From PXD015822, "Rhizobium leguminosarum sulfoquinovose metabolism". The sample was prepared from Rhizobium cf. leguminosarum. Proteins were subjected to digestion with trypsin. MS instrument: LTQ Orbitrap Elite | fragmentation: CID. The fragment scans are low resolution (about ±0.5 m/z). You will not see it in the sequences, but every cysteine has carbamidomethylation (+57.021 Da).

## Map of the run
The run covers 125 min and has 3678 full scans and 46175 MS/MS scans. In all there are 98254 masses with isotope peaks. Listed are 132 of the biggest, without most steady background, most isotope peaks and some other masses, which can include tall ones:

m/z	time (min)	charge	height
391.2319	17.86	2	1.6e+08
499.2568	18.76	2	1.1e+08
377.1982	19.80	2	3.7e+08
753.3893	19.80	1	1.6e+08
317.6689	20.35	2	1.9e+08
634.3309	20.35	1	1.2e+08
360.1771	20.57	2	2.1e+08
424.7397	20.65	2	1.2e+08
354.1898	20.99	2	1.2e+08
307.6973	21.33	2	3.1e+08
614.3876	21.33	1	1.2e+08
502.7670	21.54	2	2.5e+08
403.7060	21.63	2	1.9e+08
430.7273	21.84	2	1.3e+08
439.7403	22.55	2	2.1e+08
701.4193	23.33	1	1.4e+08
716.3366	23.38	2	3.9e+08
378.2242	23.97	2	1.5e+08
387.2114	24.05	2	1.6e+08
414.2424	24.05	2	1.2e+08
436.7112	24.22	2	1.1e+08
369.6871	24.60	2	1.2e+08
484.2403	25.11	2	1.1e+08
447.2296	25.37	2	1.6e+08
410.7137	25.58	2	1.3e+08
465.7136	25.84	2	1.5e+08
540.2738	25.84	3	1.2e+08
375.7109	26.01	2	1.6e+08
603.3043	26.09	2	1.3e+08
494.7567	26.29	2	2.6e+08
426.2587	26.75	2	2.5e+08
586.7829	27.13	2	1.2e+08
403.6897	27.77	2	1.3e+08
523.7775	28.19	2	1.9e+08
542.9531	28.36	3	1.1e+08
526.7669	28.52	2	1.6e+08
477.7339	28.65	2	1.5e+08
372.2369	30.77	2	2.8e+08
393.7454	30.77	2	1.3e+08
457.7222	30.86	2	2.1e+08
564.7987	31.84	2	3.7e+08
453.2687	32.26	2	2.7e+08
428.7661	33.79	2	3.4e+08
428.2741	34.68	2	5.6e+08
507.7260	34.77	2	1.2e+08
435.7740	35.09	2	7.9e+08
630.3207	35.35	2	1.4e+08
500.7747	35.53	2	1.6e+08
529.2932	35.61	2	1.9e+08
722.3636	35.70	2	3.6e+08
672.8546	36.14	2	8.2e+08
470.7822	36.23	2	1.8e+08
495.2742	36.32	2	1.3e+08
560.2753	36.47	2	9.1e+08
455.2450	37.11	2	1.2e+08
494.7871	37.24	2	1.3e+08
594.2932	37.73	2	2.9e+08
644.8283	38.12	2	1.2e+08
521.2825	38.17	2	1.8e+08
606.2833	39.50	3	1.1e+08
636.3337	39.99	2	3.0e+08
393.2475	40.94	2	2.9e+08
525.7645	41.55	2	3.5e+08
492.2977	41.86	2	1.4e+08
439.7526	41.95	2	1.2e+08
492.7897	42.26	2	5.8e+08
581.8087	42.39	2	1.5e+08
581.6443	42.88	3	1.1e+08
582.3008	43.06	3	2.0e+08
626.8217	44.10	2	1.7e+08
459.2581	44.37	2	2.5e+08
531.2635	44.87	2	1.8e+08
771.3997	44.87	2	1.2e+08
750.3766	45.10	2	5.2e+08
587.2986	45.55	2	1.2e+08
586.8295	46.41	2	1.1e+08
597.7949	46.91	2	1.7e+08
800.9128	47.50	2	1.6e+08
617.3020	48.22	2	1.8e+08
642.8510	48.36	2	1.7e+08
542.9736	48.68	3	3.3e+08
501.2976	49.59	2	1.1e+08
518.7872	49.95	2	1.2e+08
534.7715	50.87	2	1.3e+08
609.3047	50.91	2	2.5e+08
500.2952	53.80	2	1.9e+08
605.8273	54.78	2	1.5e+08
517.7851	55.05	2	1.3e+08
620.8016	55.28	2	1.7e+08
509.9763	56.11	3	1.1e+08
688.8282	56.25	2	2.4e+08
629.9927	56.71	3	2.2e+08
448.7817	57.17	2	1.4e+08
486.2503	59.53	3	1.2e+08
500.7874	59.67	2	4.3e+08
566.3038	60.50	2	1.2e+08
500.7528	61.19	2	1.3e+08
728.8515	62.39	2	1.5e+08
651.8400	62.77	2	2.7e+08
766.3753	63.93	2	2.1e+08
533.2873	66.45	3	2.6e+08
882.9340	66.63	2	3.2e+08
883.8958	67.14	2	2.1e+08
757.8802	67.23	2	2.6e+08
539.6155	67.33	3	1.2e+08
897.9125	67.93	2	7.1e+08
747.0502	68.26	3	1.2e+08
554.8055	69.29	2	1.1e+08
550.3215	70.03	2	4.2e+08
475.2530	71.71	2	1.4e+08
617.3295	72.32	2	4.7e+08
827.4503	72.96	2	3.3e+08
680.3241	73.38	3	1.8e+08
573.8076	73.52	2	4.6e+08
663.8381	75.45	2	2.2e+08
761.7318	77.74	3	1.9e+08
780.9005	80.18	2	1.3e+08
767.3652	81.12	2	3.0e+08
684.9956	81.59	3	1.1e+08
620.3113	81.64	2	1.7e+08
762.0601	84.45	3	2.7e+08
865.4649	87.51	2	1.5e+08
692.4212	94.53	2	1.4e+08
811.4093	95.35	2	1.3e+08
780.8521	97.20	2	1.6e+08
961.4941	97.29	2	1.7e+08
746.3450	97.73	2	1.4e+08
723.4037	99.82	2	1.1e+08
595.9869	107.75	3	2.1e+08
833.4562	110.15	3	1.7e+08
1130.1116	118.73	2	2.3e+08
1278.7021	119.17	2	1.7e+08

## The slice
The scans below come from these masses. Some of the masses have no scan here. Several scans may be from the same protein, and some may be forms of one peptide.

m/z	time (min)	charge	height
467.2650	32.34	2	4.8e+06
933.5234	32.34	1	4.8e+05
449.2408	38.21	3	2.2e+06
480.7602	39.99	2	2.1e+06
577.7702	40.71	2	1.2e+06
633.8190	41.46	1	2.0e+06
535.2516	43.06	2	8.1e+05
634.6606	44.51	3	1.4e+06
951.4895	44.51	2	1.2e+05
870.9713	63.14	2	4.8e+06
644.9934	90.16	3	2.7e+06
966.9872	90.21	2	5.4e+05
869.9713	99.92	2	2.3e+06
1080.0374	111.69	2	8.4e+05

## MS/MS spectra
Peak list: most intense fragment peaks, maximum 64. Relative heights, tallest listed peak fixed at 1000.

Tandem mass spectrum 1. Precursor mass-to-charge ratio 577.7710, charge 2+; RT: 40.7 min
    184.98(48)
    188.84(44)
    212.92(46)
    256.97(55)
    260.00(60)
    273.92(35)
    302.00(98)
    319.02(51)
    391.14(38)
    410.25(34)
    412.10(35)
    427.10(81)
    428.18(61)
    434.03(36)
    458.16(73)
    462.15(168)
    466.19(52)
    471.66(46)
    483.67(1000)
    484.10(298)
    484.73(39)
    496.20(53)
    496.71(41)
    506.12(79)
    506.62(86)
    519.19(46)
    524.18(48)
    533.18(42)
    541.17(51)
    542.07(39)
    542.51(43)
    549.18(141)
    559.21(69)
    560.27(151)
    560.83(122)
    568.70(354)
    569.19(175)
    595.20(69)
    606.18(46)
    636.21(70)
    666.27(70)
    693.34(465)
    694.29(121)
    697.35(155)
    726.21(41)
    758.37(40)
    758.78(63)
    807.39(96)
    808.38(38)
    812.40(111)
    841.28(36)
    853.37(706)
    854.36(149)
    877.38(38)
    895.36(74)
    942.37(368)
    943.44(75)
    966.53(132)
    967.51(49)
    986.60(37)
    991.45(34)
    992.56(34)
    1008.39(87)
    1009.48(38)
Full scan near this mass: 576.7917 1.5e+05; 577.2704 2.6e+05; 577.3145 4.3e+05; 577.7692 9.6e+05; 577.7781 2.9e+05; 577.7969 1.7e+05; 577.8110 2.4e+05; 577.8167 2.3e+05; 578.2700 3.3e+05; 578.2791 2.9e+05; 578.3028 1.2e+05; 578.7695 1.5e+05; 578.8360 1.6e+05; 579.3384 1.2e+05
Ranking:
- GMICGSSAMLK	confident, 99%
From: ferredoxin--NADP(+) reductase (GGE16_002448, A0AAE2MJA5, Rhizobium leguminosarum)
Annotated peaks: 483.67 = y9++, 853.37 = y8, 693.34 = y7, 568.70 = precursor-H2O++, 462.15 = b4 or y4, 854.36 = y8 isotope, 549.18 = y5, 966.53 = y9, 694.29 = y7 isotope, 302.00 = b3, 1008.39 = b10, 427.10 = y8++, 895.36 = b9, 636.21 = y6, 967.51 = y9 isotope, 519.19 = b5, 606.18 = b6, 391.14 = y3, 877.38 = b9-H2O, 1009.48 = b10 isotope

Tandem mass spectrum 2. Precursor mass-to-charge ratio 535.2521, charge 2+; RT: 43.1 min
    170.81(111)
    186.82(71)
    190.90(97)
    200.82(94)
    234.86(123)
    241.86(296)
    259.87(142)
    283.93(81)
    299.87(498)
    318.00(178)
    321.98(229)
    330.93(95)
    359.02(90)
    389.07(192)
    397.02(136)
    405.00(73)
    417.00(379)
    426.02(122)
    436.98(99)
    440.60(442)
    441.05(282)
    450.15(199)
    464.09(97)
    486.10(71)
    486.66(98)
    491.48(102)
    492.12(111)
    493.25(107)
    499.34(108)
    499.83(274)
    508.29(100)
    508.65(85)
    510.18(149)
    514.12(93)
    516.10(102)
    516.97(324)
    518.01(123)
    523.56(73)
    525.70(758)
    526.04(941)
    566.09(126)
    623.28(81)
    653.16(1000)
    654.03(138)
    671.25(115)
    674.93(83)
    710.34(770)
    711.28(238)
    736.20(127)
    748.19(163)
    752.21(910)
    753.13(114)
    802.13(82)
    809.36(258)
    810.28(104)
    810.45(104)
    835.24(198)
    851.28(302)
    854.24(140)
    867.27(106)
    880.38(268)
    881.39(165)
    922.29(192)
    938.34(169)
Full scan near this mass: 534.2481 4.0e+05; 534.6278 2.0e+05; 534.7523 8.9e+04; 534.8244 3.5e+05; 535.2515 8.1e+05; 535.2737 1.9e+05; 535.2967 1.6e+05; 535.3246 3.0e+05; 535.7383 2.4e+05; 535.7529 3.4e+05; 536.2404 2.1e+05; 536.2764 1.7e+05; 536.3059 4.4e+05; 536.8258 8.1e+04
Ranking:
- MSVVSEDFR	confident, 99%
From: Dihydroxy-acid dehydratase (A4A59_02755, A0A154IGF0, Rhizobium leguminosarum)
Annotated peaks: 653.16 = y5, 526.04 = precursor-H2O++, 752.21 = y6, 417.00 = b4, 851.28 = y7, 321.98 = y2, 318.00 = b3, 938.34 = y8, 748.19 = b7, 654.03 = y5 isotope, 566.09 = y4, 753.13 = y6 isotope, 867.27 = a8, 436.98 = y3, 190.90 = a2, 486.10 = b5-H2O

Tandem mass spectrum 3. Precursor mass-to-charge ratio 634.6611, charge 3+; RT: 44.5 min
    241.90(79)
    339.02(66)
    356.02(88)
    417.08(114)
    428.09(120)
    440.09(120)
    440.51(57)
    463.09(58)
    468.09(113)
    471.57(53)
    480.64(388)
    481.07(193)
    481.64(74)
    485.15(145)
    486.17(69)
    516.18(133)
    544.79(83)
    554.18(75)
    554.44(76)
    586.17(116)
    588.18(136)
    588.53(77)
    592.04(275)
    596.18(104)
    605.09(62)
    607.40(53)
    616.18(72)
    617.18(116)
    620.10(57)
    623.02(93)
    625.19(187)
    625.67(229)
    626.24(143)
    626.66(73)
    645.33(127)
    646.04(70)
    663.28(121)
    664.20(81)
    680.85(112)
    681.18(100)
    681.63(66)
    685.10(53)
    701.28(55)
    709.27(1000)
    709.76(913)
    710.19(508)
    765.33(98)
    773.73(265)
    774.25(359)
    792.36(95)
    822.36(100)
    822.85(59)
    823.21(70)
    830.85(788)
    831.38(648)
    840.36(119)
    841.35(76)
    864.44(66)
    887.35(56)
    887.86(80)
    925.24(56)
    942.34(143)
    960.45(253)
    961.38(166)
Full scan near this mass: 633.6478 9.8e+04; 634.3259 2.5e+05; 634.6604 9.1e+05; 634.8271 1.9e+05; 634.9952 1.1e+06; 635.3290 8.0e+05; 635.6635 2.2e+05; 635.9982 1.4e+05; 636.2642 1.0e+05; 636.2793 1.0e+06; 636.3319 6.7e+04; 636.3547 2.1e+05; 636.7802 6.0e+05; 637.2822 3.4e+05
Ranking:
- AGLNEGANSKPAEFVIER	confident, 99%
From: ferredoxin--NADP(+) reductase (GGE16_002448, A0AAE2MJA5, Rhizobium leguminosarum)
Annotated peaks: 709.76 = y13++, 830.85 = y15++, 480.64 = y8++, 774.25 = y14++, 592.04 = y16+++, 960.45 = y8, 961.38 = y8 isotope, 485.15 = b5, 942.34 = b10, 588.18 = y10++, 516.18 = y4, 645.33 = y11++ or y5-H2O, 663.28 = y5, 417.08 = y3, 468.09 = b5-NH3, 680.85 = y12++, 596.18 = b7-NH3, 792.36 = y6, 356.02 = b4, 544.79 = y9++, 339.02 = b4-NH3, 864.44 = b17++, 887.35 = y16++

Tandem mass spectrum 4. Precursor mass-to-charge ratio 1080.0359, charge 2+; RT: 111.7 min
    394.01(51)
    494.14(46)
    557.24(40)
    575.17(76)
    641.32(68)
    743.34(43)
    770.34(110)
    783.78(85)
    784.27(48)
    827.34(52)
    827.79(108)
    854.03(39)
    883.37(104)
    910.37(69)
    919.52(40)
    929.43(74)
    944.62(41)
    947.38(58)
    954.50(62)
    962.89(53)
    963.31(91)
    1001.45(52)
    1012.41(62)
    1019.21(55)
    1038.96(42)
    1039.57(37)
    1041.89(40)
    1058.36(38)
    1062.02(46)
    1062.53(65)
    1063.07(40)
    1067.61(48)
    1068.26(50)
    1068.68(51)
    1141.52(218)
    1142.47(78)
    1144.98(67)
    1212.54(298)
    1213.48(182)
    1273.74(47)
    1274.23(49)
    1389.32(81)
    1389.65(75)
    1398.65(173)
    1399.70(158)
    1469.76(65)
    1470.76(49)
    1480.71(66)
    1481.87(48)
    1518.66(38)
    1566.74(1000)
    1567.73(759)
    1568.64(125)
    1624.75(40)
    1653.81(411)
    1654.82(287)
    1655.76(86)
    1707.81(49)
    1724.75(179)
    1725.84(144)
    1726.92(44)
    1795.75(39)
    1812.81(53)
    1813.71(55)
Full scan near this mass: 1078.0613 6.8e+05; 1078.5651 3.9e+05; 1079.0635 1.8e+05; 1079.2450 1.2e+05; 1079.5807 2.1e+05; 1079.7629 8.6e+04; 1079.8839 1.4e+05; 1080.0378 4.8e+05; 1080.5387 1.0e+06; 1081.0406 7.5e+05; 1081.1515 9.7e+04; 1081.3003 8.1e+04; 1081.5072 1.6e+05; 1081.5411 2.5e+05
Ranking:
- AYSIASPAWAEELEFFSIK	confident, 99%
From: ferredoxin--NADP(+) reductase (GGE16_002448, A0AAE2MJA5, Rhizobium leguminosarum)
Annotated peaks: 1566.74 = y13, 1567.73 = y13 isotope, 1653.81 = y14, 1212.54 = y10, 1654.82 = y14 isotope, 1141.52 = y9, 1213.48 = y10 isotope, 1724.75 = y15, 1398.65 = y11, 1399.70 = y11 isotope, 1725.84 = y15 isotope, 770.34 = y6, 827.79 = y14++, 883.37 = y7, 963.31 = y17++, 783.78 = y13++, 1142.47 = y9 isotope, 575.17 = b6-H2O, 1389.65 = b13, 929.43 = b9-H2O, 641.32 = y5, 1469.76 = y12, 1012.41 = y8, 947.38 = b9, 1813.71 = b16 isotope, 1812.81 = b16, 1001.45 = b10-NH3, 1707.81 = y15-NH3, 1470.76 = y12 isotope, 494.14 = y4, 743.34 = b8-H2O, 1795.75 = b16-NH3, 1518.66 = b14

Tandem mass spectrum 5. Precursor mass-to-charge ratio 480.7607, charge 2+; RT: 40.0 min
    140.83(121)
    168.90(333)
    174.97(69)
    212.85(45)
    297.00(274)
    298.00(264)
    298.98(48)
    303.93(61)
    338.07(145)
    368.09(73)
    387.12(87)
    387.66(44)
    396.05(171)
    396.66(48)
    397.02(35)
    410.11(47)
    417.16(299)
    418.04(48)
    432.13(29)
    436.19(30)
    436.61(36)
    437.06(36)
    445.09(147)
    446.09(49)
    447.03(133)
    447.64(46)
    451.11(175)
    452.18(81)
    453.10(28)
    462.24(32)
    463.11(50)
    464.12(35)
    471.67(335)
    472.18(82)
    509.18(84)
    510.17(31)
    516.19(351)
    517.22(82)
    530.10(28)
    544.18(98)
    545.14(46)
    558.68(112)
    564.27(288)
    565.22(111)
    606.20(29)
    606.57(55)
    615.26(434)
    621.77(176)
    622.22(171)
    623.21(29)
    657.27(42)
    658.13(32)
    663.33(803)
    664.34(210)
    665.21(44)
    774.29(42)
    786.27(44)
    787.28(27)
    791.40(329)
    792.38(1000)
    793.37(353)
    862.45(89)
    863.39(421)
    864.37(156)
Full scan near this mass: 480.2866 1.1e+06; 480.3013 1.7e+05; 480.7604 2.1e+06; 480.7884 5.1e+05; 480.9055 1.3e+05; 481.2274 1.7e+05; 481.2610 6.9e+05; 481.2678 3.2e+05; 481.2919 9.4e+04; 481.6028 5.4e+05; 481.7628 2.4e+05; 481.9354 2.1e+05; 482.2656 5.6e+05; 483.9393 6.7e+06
Compared with scan 3, the neutral mass is about 941.45 Da lighter. The peaks in common include that scan's y3, y4, y5 and y6.
Ranking:
- PAEFVIER	confident, 99%
From: ferredoxin--NADP(+) reductase (GGE16_002448, A0AAE2MJA5, Rhizobium leguminosarum)
Annotated peaks: 792.38 = y6, 663.33 = y5, 863.39 = y7, 793.37 = y6 isotope, 516.19 = y4, 471.67 = precursor-H2O++, 168.90 = b2, 417.16 = y3, 664.34 = y5 isotope, 864.37 = y7 isotope, 445.09 = b4, 544.18 = b5, 517.22 = y4 isotope, 174.97 = y1, 303.93 = y2, 446.09 = b4 isotope, 396.66 = y6++, 418.04 = y3 isotope, 545.14 = b5 isotope, 786.27 = b7, 774.29 = y6-H2O, 657.27 = b6, 432.13 = y7++, 787.28 = b7 isotope

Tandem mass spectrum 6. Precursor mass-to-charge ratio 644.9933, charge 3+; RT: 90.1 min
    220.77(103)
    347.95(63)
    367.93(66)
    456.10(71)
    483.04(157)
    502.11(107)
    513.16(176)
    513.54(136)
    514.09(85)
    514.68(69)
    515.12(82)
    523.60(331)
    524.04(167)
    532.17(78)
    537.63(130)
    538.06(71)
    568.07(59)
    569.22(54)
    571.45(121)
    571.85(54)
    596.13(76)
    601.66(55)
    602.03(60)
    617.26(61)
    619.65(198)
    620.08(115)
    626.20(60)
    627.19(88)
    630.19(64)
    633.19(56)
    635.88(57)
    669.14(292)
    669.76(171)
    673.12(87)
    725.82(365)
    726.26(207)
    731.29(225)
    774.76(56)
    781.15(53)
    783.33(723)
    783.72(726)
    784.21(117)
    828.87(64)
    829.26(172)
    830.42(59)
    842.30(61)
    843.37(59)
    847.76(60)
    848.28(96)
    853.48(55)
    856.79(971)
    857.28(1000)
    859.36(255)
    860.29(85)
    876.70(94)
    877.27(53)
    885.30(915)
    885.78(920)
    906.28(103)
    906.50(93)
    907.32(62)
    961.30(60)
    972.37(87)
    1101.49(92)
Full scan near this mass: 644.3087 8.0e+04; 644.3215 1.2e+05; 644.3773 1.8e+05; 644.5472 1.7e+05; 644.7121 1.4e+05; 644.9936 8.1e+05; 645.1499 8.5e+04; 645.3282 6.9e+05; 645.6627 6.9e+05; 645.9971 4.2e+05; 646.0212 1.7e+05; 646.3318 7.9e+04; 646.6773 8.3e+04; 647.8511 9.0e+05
Ranking:
- YGFDLVHEIQNDELLK	confident, 99%
From: ferredoxin--NADP(+) reductase (GGE16_002448, A0AAE2MJA5, Rhizobium leguminosarum)
Annotated peaks: 857.28 = y14++, 885.78 = y15++, 783.72 = y13++, 725.82 = y12++, 669.14 = y11++, 859.36 = y7, 731.29 = y6, 619.65 = y10++, 483.04 = b4, 537.63 = b9++, 502.11 = y4, 1101.49 = y9, 972.37 = y8, 860.29 = y7 isotope, 596.13 = b5, 367.93 = b3, 617.26 = y5, 842.30 = y7-NH3, 602.03 = b10++, 961.30 = b8

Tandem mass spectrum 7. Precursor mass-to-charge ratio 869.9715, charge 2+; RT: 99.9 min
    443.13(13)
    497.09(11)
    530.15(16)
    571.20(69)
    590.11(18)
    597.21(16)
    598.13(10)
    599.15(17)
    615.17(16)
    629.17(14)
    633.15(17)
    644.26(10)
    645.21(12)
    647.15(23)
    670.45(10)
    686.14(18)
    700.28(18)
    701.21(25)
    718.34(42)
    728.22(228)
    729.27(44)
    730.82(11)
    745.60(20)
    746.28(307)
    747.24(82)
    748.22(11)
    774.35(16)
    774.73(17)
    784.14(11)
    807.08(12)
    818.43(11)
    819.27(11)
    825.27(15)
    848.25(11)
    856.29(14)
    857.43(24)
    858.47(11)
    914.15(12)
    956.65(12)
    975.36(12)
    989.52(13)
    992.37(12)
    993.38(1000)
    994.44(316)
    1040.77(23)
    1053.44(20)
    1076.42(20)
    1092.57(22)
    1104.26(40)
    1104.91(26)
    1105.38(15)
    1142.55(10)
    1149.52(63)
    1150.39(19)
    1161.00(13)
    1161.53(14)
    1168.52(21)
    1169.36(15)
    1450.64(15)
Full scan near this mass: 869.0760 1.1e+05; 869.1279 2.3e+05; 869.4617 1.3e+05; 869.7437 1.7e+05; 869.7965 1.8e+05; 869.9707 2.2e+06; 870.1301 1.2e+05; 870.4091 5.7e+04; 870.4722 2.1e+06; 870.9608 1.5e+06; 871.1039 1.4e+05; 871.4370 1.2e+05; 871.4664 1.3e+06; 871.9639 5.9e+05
Ranking:
- LFTDLGVPPLDPAIDR	fairly confident, 90%
From: ferredoxin--NADP(+) reductase (GGE16_002448, A0AAE2MJA5, Rhizobium leguminosarum)
Annotated peaks: 993.38 = y9, 994.44 = y9 isotope, 746.28 = b7, 728.22 = b7-H2O, 747.24 = b7 isotope, 571.20 = y5, 1149.52 = y11, 718.34 = a7, 647.15 = b6, 1092.57 = y10, 1168.52 = b11, 1169.36 = b11 isotope

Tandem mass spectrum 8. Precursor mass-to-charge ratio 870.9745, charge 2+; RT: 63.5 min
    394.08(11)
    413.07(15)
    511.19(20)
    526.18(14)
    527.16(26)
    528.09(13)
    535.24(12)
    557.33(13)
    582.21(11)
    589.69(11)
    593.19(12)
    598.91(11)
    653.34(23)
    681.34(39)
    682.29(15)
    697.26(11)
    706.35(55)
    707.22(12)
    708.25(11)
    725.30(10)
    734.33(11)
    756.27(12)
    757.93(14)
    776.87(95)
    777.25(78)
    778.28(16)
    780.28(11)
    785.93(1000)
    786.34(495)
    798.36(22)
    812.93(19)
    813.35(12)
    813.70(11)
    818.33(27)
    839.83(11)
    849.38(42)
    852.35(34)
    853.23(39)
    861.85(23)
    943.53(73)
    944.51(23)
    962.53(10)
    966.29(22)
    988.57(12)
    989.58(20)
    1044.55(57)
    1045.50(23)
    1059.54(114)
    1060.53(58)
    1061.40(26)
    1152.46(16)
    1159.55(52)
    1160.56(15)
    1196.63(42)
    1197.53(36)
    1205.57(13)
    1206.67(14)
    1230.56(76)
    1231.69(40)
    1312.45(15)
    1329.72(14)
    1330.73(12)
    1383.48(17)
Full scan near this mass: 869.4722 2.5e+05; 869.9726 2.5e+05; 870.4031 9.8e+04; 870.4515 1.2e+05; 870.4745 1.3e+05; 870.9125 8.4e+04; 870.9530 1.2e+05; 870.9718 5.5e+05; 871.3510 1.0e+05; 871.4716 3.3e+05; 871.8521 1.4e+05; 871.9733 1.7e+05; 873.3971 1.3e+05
Ranking:
- VAPGSVADTPLATEITAK	fairly confident, 90%
From: TonB-dependent hemoglobin/transferrin/lactoferrin family receptor (HLI17_18505, A0A7Y2W6E7, Rhizobium laguerreae)
Annotated peaks: 785.93 = y16++, 776.87 = y16-H2O++, 1230.56 = y12, 943.53 = y9, 1044.55 = y10, 1159.55 = y11, 1231.69 = y12 isotope, 944.51 = y9 isotope, 1045.50 = y10 isotope, 861.85 = precursor-H2O++, 798.36 = b9, 1160.56 = y11 isotope

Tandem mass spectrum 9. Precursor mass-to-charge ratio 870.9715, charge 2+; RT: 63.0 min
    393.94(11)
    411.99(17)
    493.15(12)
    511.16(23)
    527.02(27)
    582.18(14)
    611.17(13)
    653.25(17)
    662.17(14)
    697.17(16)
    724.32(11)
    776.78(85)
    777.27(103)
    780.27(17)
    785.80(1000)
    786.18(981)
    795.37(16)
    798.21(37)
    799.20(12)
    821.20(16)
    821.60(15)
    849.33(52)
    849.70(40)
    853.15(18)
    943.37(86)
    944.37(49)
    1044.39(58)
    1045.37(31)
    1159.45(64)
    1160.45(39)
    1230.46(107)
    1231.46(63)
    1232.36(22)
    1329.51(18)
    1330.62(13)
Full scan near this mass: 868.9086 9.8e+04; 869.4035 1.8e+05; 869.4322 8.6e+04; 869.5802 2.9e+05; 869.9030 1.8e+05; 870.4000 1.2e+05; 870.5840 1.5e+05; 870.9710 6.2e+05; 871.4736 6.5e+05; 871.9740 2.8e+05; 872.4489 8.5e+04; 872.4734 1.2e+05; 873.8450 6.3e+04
The same precursor as scan 8. Recurring here: scan 8's b9, y9, y10, y11, y12 and y16++.
Ranking:
- VAPGSVADTPLATEITAK	fairly confident, 90%
From: TonB-dependent hemoglobin/transferrin/lactoferrin family receptor (HLI17_18505, A0A7Y2W6E7, Rhizobium laguerreae)
Annotated peaks: 785.80 = y16++, 1230.46 = y12, 943.37 = y9, 776.78 = y16-H2O++, 1159.45 = y11, 1231.46 = y12 isotope, 1044.39 = y10, 944.37 = y9 isotope, 1160.45 = y11 isotope, 798.21 = b9, 1045.37 = y10 isotope, 511.16 = b6, 697.17 = b8, 662.17 = y6, 582.18 = b7, 493.15 = b6-H2O, 799.20 = b9 isotope

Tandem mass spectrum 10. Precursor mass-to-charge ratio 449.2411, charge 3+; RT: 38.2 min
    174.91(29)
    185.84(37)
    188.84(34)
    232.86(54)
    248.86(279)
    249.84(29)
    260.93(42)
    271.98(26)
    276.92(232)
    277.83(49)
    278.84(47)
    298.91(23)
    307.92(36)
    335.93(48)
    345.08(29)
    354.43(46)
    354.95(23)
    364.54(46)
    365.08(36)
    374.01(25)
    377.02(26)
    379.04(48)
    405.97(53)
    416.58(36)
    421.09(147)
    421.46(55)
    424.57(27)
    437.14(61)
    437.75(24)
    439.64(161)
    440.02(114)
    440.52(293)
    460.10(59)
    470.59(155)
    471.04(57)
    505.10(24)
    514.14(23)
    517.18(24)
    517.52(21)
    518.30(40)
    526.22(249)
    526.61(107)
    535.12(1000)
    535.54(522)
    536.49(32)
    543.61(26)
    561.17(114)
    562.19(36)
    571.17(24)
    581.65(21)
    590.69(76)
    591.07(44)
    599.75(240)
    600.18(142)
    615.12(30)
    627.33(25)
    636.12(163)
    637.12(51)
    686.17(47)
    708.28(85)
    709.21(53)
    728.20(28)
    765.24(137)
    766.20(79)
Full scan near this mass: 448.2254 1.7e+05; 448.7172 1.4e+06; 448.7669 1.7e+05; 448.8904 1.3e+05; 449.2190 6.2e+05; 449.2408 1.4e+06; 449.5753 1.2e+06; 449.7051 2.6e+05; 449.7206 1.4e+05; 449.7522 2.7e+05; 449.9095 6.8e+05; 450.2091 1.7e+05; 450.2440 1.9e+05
Ranking:
- FEEVILTHTTR	confident, 99%
From: ferredoxin--NADP(+) reductase (GGE16_002448, A0AAE2MJA5, Rhizobium leguminosarum)
Annotated peaks: 535.12 = y9++, 599.75 = y10++, 276.92 = b2, 470.59 = y8++, 421.09 = y7++, 505.10 = b4

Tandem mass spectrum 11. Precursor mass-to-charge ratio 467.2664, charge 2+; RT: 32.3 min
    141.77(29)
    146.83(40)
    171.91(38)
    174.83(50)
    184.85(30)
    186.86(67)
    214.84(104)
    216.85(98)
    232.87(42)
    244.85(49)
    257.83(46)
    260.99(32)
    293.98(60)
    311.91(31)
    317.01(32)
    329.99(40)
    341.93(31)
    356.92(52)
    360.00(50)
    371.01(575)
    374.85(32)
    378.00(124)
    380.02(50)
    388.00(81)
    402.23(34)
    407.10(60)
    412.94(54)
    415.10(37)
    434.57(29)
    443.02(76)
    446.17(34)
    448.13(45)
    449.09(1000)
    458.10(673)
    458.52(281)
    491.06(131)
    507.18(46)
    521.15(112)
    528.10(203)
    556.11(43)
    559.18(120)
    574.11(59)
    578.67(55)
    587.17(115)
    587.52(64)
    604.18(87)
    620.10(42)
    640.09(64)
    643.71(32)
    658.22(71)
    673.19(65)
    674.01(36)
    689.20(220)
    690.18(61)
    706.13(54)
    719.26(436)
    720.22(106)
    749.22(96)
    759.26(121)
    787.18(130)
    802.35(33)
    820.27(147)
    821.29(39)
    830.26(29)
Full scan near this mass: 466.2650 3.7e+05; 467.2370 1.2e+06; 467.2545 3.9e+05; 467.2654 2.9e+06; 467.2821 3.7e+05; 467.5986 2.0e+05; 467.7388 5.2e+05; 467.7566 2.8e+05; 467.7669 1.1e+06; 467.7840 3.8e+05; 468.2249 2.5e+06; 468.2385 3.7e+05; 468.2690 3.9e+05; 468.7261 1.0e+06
Ranking:
- ITDLISSGK	confident, 98%
From: ferredoxin--NADP(+) reductase (GGE16_002448, A0AAE2MJA5, Rhizobium leguminosarum)
Annotated peaks: 458.10 = precursor-H2O++, 719.26 = y7, 528.10 = a5, 820.27 = y8, 491.06 = y5, 787.18 = b8, 378.00 = y4, 759.26 = a8, 587.17 = y6-NH3, 720.22 = y7 isotope, 214.84 = b2, 604.18 = y6, 443.02 = b4, 556.11 = b5, 146.83 = y1, 329.99 = b3, 821.29 = y8 isotope, 415.10 = a4, 311.91 = b3-H2O

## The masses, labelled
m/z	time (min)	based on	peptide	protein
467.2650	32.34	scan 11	ITDLISSGK	ferredoxin--NADP(+) reductase (A0AAE2MJA5)
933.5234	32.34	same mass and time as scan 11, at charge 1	ITDLISSGK	ferredoxin--NADP(+) reductase (A0AAE2MJA5)
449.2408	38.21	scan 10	FEEVILTHTTR	ferredoxin--NADP(+) reductase (A0AAE2MJA5)
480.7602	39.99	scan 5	PAEFVIER	ferredoxin--NADP(+) reductase (A0AAE2MJA5)
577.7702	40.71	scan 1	GMICGSSAMLK	ferredoxin--NADP(+) reductase (A0AAE2MJA5)
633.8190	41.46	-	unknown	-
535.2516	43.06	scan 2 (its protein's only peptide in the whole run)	MSVVSEDFR	Dihydroxy-acid dehydratase (A0A154IGF0) (rests on one peptide)
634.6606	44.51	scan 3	AGLNEGANSKPAEFVIER	ferredoxin--NADP(+) reductase (A0AAE2MJA5)
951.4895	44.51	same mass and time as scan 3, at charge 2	AGLNEGANSKPAEFVIER	ferredoxin--NADP(+) reductase (A0AAE2MJA5)
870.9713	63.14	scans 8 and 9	VAPGSVADTPLATEITAK	TonB-dependent hemoglobin/transferrin/lactoferrin family receptor (A0A7Y2W6E7)
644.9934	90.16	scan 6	YGFDLVHEIQNDELLK	ferredoxin--NADP(+) reductase (A0AAE2MJA5)
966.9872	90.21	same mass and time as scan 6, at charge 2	YGFDLVHEIQNDELLK	ferredoxin--NADP(+) reductase (A0AAE2MJA5)
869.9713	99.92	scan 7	LFTDLGVPPLDPAIDR	ferredoxin--NADP(+) reductase (A0AAE2MJA5)
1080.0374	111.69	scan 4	AYSIASPAWAEELEFFSIK	ferredoxin--NADP(+) reductase (A0AAE2MJA5)

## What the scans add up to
- Scans 1, 3, 4, 5, 6, 7, 10 and 11: 8 peptides of ferredoxin--NADP(+) reductase (GGE16_002448, A0AAE2MJA5, Rhizobium leguminosarum). These scans cover residues 66-84, 149-159, 166-181, 205-240 and 249-266 of its 270 residues.